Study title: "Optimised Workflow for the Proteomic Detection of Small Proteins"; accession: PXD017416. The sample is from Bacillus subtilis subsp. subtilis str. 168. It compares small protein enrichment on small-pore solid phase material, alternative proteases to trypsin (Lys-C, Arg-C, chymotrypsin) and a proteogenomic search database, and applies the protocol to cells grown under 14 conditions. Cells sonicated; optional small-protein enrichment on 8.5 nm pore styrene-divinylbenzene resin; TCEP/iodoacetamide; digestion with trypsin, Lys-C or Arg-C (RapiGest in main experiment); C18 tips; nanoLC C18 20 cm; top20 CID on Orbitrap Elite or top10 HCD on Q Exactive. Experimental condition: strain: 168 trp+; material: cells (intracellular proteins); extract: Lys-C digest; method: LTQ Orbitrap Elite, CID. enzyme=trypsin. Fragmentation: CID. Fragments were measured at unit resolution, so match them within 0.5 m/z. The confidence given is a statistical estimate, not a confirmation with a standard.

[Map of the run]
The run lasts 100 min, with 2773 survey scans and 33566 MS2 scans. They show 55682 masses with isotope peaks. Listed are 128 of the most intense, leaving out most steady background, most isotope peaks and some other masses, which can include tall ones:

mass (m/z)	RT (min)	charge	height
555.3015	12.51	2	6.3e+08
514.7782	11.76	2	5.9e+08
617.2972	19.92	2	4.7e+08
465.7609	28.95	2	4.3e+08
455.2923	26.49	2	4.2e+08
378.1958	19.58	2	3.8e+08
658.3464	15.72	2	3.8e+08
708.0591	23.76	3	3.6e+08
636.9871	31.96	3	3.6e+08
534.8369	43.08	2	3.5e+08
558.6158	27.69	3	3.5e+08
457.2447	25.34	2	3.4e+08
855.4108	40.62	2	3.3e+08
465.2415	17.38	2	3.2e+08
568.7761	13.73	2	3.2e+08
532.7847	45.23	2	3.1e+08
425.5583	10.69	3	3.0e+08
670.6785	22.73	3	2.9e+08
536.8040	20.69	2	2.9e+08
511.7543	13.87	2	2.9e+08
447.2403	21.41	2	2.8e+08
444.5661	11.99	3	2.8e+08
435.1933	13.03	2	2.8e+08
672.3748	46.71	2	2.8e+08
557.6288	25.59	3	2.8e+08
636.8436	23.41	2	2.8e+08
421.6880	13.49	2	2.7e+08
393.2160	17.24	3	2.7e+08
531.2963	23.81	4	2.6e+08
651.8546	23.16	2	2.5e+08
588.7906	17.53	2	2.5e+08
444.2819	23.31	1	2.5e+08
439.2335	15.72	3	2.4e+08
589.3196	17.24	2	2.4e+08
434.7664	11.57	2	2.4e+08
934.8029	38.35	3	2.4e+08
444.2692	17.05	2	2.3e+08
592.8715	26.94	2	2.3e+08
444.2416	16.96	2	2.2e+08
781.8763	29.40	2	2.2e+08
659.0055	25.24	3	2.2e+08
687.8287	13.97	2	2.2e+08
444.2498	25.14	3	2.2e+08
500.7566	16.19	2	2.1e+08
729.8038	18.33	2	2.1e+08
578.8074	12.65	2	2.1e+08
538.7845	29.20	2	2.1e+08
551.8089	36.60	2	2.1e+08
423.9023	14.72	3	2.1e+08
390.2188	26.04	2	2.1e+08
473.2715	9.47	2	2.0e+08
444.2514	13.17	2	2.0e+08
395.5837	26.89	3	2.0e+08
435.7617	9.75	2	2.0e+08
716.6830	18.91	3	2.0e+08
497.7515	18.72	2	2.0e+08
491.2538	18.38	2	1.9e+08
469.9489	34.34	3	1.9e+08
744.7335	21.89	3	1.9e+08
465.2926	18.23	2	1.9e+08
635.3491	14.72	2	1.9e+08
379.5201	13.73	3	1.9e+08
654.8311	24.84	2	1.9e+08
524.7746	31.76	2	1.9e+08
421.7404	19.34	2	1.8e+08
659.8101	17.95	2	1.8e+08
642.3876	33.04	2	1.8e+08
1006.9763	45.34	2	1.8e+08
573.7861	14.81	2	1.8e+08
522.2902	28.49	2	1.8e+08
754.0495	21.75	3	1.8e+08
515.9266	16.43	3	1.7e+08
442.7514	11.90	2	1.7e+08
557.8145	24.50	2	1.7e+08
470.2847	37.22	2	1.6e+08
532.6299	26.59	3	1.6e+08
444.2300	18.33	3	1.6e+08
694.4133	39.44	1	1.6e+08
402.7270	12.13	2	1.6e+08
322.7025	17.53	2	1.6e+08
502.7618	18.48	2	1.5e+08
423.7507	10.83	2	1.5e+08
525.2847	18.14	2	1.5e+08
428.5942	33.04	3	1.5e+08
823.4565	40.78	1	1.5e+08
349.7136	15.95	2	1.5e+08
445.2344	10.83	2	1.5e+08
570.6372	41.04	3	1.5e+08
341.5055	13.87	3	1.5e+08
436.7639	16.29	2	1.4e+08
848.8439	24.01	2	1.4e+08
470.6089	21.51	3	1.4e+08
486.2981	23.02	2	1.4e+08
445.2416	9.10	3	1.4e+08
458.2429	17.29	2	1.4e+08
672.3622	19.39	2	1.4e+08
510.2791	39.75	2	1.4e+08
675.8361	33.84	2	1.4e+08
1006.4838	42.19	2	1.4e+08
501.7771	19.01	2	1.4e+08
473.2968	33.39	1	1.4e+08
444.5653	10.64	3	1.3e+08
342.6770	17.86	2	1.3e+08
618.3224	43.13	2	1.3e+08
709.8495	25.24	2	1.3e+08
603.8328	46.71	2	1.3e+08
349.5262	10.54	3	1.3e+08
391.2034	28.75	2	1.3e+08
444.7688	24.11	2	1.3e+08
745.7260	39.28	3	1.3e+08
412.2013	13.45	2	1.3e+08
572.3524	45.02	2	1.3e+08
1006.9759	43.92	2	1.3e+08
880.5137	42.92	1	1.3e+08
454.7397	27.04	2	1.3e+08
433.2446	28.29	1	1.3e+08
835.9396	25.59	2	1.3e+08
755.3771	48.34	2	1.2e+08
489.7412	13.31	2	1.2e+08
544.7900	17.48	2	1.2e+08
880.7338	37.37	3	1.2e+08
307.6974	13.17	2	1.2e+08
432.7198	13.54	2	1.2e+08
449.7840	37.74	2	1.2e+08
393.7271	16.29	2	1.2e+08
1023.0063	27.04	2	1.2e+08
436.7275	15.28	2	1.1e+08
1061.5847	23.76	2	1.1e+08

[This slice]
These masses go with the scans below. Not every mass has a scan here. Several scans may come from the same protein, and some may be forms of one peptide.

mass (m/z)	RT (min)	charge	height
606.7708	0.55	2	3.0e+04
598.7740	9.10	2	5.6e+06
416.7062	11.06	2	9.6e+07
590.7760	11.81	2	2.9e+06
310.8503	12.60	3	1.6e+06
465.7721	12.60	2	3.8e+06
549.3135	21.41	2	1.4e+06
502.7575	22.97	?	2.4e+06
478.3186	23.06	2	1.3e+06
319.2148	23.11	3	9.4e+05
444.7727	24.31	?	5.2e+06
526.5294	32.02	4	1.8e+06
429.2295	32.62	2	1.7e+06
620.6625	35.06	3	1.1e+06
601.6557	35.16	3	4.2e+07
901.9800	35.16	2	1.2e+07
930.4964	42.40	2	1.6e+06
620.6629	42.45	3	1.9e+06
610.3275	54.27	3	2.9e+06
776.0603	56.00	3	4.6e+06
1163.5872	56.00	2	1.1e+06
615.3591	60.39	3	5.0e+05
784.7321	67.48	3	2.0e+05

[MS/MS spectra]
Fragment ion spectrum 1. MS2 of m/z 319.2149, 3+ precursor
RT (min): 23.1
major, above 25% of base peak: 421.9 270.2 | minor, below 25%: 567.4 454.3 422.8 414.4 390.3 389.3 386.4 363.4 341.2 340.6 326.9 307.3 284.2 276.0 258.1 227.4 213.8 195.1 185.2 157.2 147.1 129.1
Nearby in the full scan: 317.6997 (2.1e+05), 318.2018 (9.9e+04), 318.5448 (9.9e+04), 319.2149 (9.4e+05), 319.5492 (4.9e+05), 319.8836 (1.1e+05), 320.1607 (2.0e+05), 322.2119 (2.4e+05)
Annotation: 147.1 [y(1)], 185.2 [b(2)], 195.1 [y(3)++], 284.2 [b(5)++], 341.2 [b(3)], 386.4 [y(6)++], 389.3 [y(3)], 390.3 [y(3) 13C], 421.9 [y(7)++], 454.3 [b(4)], 567.4 [b(5)]
Hits:
1. LARLLLEK: probable, 95%
Protein: 6-carboxyhexanoate--CoA ligase (bioW, P53559) (or a close relative)

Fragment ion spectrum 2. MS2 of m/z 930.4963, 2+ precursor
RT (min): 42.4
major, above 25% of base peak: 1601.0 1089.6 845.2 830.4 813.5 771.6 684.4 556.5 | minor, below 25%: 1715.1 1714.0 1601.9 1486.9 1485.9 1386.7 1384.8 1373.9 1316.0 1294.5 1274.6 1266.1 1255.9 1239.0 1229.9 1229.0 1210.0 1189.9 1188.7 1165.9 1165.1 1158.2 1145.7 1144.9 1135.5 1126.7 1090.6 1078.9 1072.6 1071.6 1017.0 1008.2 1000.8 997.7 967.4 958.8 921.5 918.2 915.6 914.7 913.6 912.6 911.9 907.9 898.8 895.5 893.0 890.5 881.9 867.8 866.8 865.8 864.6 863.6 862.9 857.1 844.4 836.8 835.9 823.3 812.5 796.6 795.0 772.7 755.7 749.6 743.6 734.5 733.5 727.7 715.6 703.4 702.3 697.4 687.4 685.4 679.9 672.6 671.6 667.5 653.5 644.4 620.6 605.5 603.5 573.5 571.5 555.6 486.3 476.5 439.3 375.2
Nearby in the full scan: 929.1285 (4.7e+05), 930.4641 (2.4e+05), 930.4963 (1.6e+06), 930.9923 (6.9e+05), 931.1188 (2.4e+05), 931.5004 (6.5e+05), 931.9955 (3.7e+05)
Annotation: 476.5 [y(4)], 555.6 [b(4)-H2O], 556.5 [b(4)-NH3], 573.5 [b(4)], 605.5 [y(5)], 672.6 [b(5)], 734.5 [y(6)], 743.6 [a(6)], 771.6 [b(6)], 772.7 [b(6) 13C], 863.6 [y(7)], 864.6 [y(7) 13C], 997.7 [b(8)], 1071.6 [y(9)-H2O], 1072.6 [y(9)-NH3], 1089.6 [y(9)], 1090.6 [y(9) 13C], 1126.7 [b(9)], 1188.7 [y(10)], 1189.9 [y(10) 13C], 1255.9 [b(10)], 1384.8 [b(11)], 1386.7 [y(12)], 1485.9 [b(12)], 1486.9 [b(12) 13C], 1601.0 [b(13)], 1601.9 [b(13) 13C], 1714.0 [b(14)], 1715.1 [b(14) 13C]
Hits:
1. [+57.0215]-IFRVVVPEEEETDIK: outside chance, 35%
Protein: Transcription termination/antitermination protein NusG (nusG, Q06795), if the peptide is right

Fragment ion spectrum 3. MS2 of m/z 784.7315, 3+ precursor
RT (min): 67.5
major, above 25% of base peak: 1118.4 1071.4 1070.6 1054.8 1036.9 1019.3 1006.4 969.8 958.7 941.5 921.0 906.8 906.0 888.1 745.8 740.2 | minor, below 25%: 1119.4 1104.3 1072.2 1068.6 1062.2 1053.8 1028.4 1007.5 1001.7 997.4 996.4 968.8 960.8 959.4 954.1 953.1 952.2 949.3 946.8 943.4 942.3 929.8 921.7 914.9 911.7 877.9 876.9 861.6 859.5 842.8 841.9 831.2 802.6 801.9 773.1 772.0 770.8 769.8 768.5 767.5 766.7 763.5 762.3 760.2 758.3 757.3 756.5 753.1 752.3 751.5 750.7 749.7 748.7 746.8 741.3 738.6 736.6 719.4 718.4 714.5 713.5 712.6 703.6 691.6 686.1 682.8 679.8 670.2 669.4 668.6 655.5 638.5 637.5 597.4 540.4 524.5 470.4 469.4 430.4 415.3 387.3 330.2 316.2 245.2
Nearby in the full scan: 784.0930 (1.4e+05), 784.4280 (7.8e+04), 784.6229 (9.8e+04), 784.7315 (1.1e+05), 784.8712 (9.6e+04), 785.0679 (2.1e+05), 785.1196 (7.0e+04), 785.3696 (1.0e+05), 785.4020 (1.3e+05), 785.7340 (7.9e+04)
Annotation: 245.2 [b(2)], 316.2 [b(3)], 415.3 [b(4)], 524.5 [y(4)], 637.5 [y(5)], 679.8 [b(13)++ or y(18)+++], 682.8 [y(11)++], 691.6 [b(19)+++], 740.2 [y(12)++], 745.8 [b(20)+++], 801.9 [b(15)++], 876.9 [y(15)++], 906.0 [b(17)-H2O++], 914.9 [b(17)++], 958.7 [b(18)++], 969.8 [y(17)++], 1019.3 [y(18)++], 1036.9 [b(19)++], 1054.8 [y(19)++], 1118.4 [b(20)++]
Hits:
1. [+26.0157]-FAAVGEGTNDTRLEDIISRYV: probable, 85%
Protein: Stress response protein SCP2 (yceC, P81100)

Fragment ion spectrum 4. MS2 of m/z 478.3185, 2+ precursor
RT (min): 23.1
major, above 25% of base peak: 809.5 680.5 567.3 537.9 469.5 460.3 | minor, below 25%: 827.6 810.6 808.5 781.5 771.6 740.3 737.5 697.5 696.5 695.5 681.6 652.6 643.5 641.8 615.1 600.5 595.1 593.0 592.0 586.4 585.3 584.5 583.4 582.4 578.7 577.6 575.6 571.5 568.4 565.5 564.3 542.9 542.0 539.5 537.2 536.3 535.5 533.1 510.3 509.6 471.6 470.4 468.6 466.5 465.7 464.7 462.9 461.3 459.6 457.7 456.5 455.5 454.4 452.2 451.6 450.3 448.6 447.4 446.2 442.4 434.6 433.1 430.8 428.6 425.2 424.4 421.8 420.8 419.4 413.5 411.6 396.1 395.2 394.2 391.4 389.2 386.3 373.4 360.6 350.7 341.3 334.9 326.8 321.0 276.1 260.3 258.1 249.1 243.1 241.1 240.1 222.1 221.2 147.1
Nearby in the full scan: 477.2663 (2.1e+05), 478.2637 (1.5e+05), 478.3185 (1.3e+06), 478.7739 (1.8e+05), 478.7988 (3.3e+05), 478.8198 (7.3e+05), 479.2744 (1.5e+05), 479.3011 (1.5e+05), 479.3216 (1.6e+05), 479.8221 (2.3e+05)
Same neutral mass as scan 1, at another charge and at about the same time. Recurring here: scan 1's b(5), y(1) and y(3).
Annotation: 147.1 [y(1)], 258.1 [y(2)-H2O], 276.1 [y(2)], 389.2 [y(3)], 469.5 [precursor-H2O++], 567.3 [b(5)], 568.4 [b(5) 13C], 680.5 [b(6)], 681.6 [b(6) 13C], 809.5 [b(7)], 810.6 [b(7) 13C]
Hits:
1. LARLLLEK: probable, 95%
Protein: 6-carboxyhexanoate--CoA ligase (bioW, P53559) (or a close relative)

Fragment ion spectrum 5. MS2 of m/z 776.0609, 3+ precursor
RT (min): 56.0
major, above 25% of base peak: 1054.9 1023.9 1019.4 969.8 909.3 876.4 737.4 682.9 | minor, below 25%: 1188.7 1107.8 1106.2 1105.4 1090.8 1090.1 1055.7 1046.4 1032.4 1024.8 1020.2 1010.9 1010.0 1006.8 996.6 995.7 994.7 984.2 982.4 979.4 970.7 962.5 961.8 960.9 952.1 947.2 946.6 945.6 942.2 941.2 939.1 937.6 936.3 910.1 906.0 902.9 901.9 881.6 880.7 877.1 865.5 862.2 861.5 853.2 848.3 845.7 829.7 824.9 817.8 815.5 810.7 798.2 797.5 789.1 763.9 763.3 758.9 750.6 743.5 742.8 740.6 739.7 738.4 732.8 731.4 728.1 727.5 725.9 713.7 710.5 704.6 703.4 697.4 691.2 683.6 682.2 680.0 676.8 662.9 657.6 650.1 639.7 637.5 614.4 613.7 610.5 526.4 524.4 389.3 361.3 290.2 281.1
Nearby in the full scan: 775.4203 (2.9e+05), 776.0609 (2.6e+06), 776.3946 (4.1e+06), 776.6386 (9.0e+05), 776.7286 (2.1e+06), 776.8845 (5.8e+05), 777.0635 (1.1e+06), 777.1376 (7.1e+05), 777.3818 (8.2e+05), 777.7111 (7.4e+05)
Against scan 3, this peptide measures about 26.01 Da lighter. Recurring here: that scan's y(4), y(5), y(15)++, y(17)++, y(18)++ and y(19)++. Shifted by that mass, divided by the ion's charge: scan 3's b(3) to 290.2, b(4) to 389.3, b(19)++ to 1023.9, b(20)++ to 1105.4, b(20)+++ to 737.4.
Annotation: 290.2 [b(3)], 389.3 [b(4)], 524.4 [y(4)], 637.5 [y(5)], 682.9 [y(11)++ or b(19)+++], 737.4 [b(20)+++], 750.6 [y(6)], 845.7 [b(16)++], 848.3 [y(14)++], 865.5 [y(7)], 876.4 [y(15)++], 941.2 [y(16)++], 945.6 [b(10)-NH3], 960.9 [y(17)-H2O++ or y(17)-NH3++], 962.5 [b(10)], 969.8 [y(17)++], 994.7 [y(8)], 1019.4 [y(18)++], 1023.9 [b(19)++], 1054.9 [y(19)++], 1105.4 [b(20)++], 1107.8 [y(9)]
Hits:
1. FAAVGEGTNDTRLEDIISRYV: secure, 99%
Protein: Stress response protein SCP2 (yceC, P81100)

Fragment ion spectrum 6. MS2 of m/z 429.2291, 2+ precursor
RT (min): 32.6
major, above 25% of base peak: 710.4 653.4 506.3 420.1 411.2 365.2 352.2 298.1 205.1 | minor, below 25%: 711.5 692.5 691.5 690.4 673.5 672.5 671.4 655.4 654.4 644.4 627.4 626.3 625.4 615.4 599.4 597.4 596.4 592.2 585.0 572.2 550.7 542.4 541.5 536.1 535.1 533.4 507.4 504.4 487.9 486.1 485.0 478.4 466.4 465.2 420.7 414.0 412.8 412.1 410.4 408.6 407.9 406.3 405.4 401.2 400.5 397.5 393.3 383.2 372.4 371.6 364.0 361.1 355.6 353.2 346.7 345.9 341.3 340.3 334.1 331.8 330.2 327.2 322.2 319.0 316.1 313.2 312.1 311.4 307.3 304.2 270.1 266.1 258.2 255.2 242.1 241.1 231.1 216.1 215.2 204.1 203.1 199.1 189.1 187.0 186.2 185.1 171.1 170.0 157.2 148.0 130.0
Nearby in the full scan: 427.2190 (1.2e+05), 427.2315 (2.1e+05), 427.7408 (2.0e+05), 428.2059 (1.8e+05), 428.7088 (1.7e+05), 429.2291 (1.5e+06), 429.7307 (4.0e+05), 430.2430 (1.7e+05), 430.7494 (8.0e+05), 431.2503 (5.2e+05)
Annotation: 130.0 [y(1)-H2O], 148.0 [y(1)], 157.2 [a(2)], 185.1 [b(2)], 205.1 [y(2)], 322.2 [b(3)], 334.1 [y(3)-H2O], 352.2 [y(3)], 353.2 [y(3) 13C], 393.3 [b(4)], 420.1 [precursor-H2O++], 465.2 [y(4)], 466.4 [y(4) 13C], 506.3 [b(5)], 507.4 [b(5) 13C], 625.4 [a(6)], 653.4 [b(6)], 654.4 [b(6) 13C], 710.4 [b(7)], 711.5 [b(7) 13C]
Hits:
1. AIHALFGE: secure, 99%
Protein: Indole-3-glycerol phosphate synthase (trpC, A3F3G7)

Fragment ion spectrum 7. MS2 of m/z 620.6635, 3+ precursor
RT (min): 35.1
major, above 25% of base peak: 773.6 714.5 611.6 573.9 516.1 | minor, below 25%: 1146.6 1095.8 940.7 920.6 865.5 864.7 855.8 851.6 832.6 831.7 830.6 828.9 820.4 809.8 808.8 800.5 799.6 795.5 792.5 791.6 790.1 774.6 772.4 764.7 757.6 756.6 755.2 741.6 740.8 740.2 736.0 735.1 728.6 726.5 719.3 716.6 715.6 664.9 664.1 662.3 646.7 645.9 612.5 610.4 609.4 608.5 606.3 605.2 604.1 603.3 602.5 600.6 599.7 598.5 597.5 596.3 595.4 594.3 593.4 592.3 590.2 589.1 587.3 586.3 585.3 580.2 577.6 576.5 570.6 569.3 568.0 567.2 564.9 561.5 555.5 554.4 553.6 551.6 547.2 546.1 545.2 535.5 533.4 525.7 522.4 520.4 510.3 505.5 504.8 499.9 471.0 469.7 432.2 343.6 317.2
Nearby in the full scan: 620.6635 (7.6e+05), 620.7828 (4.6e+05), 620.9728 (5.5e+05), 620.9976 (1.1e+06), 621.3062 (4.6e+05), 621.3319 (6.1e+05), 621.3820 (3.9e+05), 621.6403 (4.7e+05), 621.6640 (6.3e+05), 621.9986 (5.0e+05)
Annotation: nothing assigned
Hits: no confident match

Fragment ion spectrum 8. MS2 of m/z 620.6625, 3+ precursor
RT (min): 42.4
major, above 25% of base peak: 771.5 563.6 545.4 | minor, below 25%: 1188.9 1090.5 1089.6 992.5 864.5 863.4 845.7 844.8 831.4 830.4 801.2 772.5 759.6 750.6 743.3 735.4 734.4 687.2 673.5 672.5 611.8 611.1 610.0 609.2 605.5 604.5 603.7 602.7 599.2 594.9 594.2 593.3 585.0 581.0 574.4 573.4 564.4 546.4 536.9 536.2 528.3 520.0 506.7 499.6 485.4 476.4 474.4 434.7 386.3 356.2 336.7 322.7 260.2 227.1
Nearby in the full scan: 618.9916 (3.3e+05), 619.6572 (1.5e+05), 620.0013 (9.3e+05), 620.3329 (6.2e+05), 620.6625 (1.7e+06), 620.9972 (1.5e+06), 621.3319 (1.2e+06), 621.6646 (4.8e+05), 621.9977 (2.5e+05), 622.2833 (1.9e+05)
Annotation: 336.7 [b(5)++], 386.3 [b(6)++], 536.2 [y(9)-H2O++], 545.4 [y(9)++], 563.6 [b(9)++], 573.4 [b(4)], 574.4 [b(4) 13C], 594.9 [y(10)++], 605.5 [y(5)], 672.5 [b(5)], 673.5 [b(5) 13C], 734.4 [y(6)], 735.4 [y(6) 13C], 771.5 [b(6)], 772.5 [b(6) 13C], 863.4 [y(7)], 864.5 [y(7) 13C], 1089.6 [y(9)], 1090.5 [y(9) 13C]
Hits:
1. [+57.0215]-IFRVVVPEEEETDIK: favoured, 70%
Protein: Transcription termination/antitermination protein NusG (nusG, Q06795), if the peptide is right

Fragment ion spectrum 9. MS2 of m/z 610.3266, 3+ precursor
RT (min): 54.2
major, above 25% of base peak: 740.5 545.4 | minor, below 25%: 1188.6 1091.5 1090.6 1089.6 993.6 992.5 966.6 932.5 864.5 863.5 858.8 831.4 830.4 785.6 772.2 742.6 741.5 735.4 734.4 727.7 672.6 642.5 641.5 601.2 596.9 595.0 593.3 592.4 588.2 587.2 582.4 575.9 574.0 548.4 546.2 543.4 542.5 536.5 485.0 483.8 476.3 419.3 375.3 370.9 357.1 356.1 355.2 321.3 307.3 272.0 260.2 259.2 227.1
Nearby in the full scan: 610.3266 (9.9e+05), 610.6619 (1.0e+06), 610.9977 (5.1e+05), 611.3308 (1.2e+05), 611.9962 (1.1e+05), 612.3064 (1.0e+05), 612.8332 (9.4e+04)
Annotation: 260.2 [y(2)], 321.3 [b(5)++], 370.9 [b(6)++], 476.3 [y(4)], 483.8 [b(8)++], 536.5 [y(9)-H2O++], 545.4 [y(9)++], 548.4 [b(9)++], 595.0 [y(10)++], 641.5 [b(5)], 642.5 [b(5) 13C], 734.4 [y(6)], 735.4 [y(6) 13C], 740.5 [b(6)], 741.5 [b(6) 13C], 772.2 [y(13)++], 785.6 [b(13)++], 863.5 [y(7)], 864.5 [y(7) 13C], 966.6 [b(8)], 992.5 [y(8)], 993.6 [y(8) 13C], 1089.6 [y(9)], 1090.6 [y(9) 13C], 1188.6 [y(10)]
Hits:
1. [+26.0157]-IFRVVVPEEEETDIK: favoured, 80%
Protein: Transcription termination/antitermination protein NusG (nusG, Q06795), if the peptide is right

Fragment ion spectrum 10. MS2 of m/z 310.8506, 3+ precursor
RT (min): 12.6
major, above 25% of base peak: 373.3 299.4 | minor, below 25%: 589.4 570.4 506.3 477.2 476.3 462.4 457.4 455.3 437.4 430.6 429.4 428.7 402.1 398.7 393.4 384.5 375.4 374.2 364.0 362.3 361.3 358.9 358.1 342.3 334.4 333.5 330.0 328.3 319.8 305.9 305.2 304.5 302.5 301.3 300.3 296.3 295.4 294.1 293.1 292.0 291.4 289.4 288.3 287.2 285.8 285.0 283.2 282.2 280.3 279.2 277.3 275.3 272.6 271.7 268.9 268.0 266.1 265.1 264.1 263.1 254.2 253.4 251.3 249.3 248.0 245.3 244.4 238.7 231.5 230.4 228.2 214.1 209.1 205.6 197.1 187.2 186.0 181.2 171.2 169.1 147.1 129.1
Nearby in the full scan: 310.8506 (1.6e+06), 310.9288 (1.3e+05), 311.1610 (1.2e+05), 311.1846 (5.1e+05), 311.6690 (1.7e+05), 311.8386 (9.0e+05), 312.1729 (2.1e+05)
Annotation: 186.0 [b(2)], 228.2 [b(4)++], 238.7 [y(4)++], 285.8 [b(5)++], 292.0 [y(7)+++], 295.4 [y(5)++], 305.2 [precursor-H2O+++], 361.3 [y(3)], 362.3 [y(3) 13C], 373.3 [y(6)++], 476.3 [y(4)], 477.2 [y(4) 13C]
Hits:
1. GQRIDLTK: secure, 99%
Protein: Stress response protein SCP2 (yceC, P81100) (or a close relative)

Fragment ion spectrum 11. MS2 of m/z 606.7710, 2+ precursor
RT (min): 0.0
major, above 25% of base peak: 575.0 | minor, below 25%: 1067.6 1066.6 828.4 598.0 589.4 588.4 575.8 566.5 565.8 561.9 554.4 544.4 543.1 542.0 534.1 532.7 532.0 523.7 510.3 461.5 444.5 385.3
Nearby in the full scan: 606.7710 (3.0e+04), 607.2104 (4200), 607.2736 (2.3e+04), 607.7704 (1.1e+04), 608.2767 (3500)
Annotation: 598.0 [precursor-H2O++]
Hits:
1. RVESM[+15.9949]GM[+15.9949]QDK: uncertain, 60%
Protein: Transcription termination/antitermination protein NusG (nusG, Q06795), if the peptide is right

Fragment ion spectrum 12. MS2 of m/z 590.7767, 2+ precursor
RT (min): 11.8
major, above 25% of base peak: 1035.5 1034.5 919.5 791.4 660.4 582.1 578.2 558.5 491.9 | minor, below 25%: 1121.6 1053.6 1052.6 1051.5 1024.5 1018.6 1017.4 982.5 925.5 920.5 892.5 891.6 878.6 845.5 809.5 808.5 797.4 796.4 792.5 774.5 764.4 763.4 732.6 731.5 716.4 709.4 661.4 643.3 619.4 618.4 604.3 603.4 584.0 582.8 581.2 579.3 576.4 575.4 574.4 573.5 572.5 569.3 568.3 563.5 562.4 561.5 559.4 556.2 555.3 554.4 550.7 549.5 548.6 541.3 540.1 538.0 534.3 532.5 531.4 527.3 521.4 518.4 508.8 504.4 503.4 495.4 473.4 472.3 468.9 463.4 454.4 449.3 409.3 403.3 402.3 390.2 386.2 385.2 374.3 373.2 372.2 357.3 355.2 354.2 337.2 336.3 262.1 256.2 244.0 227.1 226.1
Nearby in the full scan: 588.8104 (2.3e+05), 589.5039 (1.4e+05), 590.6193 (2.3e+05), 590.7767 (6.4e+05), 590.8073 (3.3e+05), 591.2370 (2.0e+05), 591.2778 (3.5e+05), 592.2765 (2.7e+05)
Annotation: 256.2 [b(2)], 262.1 [y(2)], 357.3 [a(3)], 372.2 [y(3)-H2O], 373.2 [y(3)-NH3], 374.3 [y(3)-NH3 13C], 385.2 [b(3)], 386.2 [b(3) 13C], 390.2 [y(3)], 472.3 [b(4)], 473.4 [b(4) 13C], 521.4 [y(4)], 578.2 [y(5)], 579.3 [y(5) 13C], 582.1 [precursor-H2O++], 603.4 [b(5)], 604.3 [b(5) 13C], 643.3 [b(6)-NH3], 660.4 [b(6)], 661.4 [b(6) 13C], 709.4 [y(6)], 763.4 [a(7)], 791.4 [b(7)], 792.5 [b(7) 13C], 796.4 [y(7)], 797.4 [y(7) 13C], 919.5 [b(8)], 920.5 [b(8) 13C], 925.5 [y(8)], 1017.4 [b(9)-NH3], 1018.6 [b(9)-NH3 13C], 1024.5 [y(9)], 1034.5 [b(9)], 1035.5 [b(9) 13C]
Hits:
1. RVESMGMQDK: secure, 99%
Protein: Transcription termination/antitermination protein NusG (nusG, Q06795)

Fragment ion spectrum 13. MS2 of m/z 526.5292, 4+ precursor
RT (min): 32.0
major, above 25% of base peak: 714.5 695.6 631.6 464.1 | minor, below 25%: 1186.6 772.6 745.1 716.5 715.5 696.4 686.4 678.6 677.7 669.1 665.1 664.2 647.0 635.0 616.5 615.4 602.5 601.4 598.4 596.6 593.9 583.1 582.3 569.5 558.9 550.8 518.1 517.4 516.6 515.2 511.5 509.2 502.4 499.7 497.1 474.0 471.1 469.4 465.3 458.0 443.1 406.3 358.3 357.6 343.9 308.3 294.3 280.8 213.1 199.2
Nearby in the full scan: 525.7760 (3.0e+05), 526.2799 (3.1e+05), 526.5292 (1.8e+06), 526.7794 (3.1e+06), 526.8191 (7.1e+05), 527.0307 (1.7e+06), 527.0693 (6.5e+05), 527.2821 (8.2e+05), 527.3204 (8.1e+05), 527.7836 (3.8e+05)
Annotation: 280.8 [y(5)++], 308.3 [b(5)++], 464.1 [y(12)+++], 497.1 [y(13)+++], 516.6 [b(4)], 518.1 [y(9)++], 582.3 [y(10)++], 615.4 [b(5)], 616.5 [b(5) 13C], 647.0 [y(11)++], 695.6 [y(12)++], 714.5 [b(6)], 715.5 [b(6) 13C], 745.1 [y(13)++]
Hits:
1. IFRVVVPEEEETDIKN[+0.9840]GK: favoured, 75%
Protein: Transcription termination/antitermination protein NusG (nusG, Q06795), if the peptide is right

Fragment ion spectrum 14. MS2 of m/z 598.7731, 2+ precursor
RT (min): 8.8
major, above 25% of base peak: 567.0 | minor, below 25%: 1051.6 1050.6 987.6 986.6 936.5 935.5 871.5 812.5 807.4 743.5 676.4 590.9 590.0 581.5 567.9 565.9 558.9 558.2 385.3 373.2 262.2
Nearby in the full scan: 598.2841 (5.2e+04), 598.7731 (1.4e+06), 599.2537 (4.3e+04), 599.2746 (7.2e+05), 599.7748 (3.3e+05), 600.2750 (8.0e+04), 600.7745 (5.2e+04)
Relative to scan 12, this peptide measures about 15.99 Da heavier. The peaks in common include scan 12's b(3). Moved by the same mass: that scan's b(6) to 676.4, b(7) to 807.4, b(8) to 935.5, b(9) to 1050.6.
Annotation: 385.3 [b(3)], 590.0 [precursor-H2O++], 676.4 [b(6)], 807.4 [b(7)], 935.5 [b(8)], 936.5 [b(8) 13C], 1050.6 [b(9)], 1051.6 [b(9) 13C]
Hits:
1. RVESM[+15.9949]GMQDK: favoured, 80%
2. RVESMGM[+15.9949]QDK: outside chance, 10%
Protein: Transcription termination/antitermination protein NusG (nusG, Q06795)

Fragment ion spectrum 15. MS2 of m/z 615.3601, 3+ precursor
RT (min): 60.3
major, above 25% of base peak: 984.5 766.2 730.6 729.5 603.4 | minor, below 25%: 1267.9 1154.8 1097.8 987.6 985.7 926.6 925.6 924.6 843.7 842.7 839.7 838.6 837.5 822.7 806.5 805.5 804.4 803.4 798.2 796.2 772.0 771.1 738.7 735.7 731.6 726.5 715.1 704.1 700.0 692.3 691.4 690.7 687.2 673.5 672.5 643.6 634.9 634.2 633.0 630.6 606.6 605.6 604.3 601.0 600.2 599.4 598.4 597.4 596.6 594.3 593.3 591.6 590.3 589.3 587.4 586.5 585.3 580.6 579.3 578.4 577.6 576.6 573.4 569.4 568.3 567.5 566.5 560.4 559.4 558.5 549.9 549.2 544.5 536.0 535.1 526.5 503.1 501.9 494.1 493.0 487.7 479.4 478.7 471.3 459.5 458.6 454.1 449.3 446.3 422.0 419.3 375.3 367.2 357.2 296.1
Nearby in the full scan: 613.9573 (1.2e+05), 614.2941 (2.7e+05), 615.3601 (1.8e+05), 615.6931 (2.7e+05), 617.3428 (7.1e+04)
Annotation: 375.3 [y(3)], 419.3 [b(8)-H2O++], 446.3 [y(4)], 493.0 [b(9)-H2O++], 501.9 [b(9)++], 558.5 [b(10)++], 559.4 [y(5)], 560.4 [y(5) 13C], 573.4 [y(10)++], 630.6 [y(11)++], 672.5 [y(6)], 673.5 [y(6) 13C], 687.2 [y(12)++], 700.0 [b(13)++], 729.5 [y(7)], 766.2 [y(14)++], 822.7 [y(15)++], 837.5 [b(8)-H2O], 838.6 [b(8)-H2O 13C], 842.7 [y(8)], 843.7 [y(8) 13C], 984.5 [b(9)-H2O], 985.7 [b(9)-H2O 13C]
Hits:
1. EALASLNRFIGLIAEVK: secure, 99%
Protein: Indole-3-glycerol phosphate synthase (trpC, A3F3G7)

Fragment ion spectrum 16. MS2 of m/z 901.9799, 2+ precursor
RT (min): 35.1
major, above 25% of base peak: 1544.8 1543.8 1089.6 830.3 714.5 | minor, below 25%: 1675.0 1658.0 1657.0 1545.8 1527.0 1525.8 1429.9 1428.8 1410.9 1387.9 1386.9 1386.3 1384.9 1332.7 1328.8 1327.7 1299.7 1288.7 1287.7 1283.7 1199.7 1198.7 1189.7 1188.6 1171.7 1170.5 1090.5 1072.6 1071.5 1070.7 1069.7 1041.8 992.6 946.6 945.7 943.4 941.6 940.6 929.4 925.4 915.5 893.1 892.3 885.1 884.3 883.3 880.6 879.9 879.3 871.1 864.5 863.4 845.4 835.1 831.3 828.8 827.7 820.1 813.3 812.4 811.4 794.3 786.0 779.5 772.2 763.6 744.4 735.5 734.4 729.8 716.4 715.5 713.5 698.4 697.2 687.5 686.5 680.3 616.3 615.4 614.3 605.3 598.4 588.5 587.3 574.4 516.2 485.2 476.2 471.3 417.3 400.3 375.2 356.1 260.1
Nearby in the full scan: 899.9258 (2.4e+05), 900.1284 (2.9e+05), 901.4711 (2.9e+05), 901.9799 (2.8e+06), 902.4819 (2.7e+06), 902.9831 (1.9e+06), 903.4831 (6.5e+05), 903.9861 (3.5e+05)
Annotation: 260.1 [y(2)], 375.2 [y(3)], 400.3 [b(3)-NH3], 417.3 [b(3)], 476.2 [y(4)], 516.2 [b(4)], 598.4 [b(5)-NH3], 605.3 [y(5)], 615.4 [b(5)], 616.3 [b(5) 13C], 686.5 [a(6)], 714.5 [b(6)], 715.5 [b(6) 13C], 734.4 [y(6)], 735.5 [y(6) 13C], 863.4 [y(7)], 864.5 [y(7) 13C], 893.1 [precursor-H2O++], 940.6 [b(8)], 941.6 [b(8) 13C], 1069.7 [b(9)], 1070.7 [b(9) 13C], 1089.6 [y(9)], 1090.5 [y(9) 13C], 1170.5 [y(10)-H2O], 1171.7 [y(10)-H2O 13C], 1188.6 [y(10)], 1189.7 [y(10) 13C], 1198.7 [b(10)], 1199.7 [b(10) 13C], 1287.7 [y(11)], 1288.7 [y(11) 13C], 1299.7 [a(11)], 1327.7 [b(11)], 1328.8 [b(11) 13C], 1386.9 [y(12)], 1387.9 [y(12) 13C], 1428.8 [b(12)], 1429.9 [b(12) 13C], 1543.8 [b(13)], 1544.8 [b(13) 13C], 1657.0 [b(14)], 1658.0 [b(14) 13C]
Hits:
1. IFRVVVPEEEETDIK: secure, 99%
Protein: Transcription termination/antitermination protein NusG (nusG, Q06795)

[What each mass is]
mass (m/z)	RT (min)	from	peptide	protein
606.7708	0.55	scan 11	RVESM[+15.9949]GM[+15.9949]QDK (uncertain)	nusG, if the peptide is right
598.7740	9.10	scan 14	RVESM[+15.9949]GMQDK (site uncertain)	nusG
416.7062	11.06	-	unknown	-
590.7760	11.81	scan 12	RVESMGMQDK	nusG
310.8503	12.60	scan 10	GQRIDLTK	yceC (or a close relative)
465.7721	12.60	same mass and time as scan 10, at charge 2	GQRIDLTK	yceC (or a close relative)
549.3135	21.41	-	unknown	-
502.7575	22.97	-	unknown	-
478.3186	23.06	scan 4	LARLLLEK	bioW (or a close relative)
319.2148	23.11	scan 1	LARLLLEK	bioW (or a close relative)
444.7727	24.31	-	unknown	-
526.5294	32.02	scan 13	IFRVVVPEEEETDIKN[+0.9840]GK (uncertain)	nusG, if the peptide is right
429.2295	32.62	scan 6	AIHALFGE	trpC
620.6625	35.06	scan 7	unknown	-
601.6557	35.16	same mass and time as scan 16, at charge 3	IFRVVVPEEEETDIK	nusG
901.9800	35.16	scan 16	IFRVVVPEEEETDIK	nusG
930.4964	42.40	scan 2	[+57.0215]-IFRVVVPEEEETDIK (only a guess)	nusG, if the peptide is right
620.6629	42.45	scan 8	[+57.0215]-IFRVVVPEEEETDIK (uncertain)	nusG, if the peptide is right
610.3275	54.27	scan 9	[+26.0157]-IFRVVVPEEEETDIK (uncertain)	nusG, if the peptide is right
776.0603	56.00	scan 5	FAAVGEGTNDTRLEDIISRYV	yceC
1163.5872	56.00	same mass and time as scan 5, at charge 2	FAAVGEGTNDTRLEDIISRYV	yceC
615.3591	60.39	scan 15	EALASLNRFIGLIAEVK	trpC
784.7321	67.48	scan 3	[+26.0157]-FAAVGEGTNDTRLEDIISRYV	yceC

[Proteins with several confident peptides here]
- Scans 3, 5 and 10: 2 peptides of Stress response protein SCP2 (yceC, P81100). These scans cover residues 8-15 and 179-199 of its 199 residues. 1 of the peptides could also come from a close relative.
- Scans 6 and 15: 2 peptides of Indole-3-glycerol phosphate synthase (trpC, A3F3G7). These scans cover residues 31-47 and 243-250 of its 250 residues.
- Scans 12, 14 and 16: 2 peptides of Transcription termination/antitermination protein NusG (nusG, Q06795). These scans cover residues 25-49 of its 177 residues. Scans 2, 8, 9, 11 and 13 may belong here too.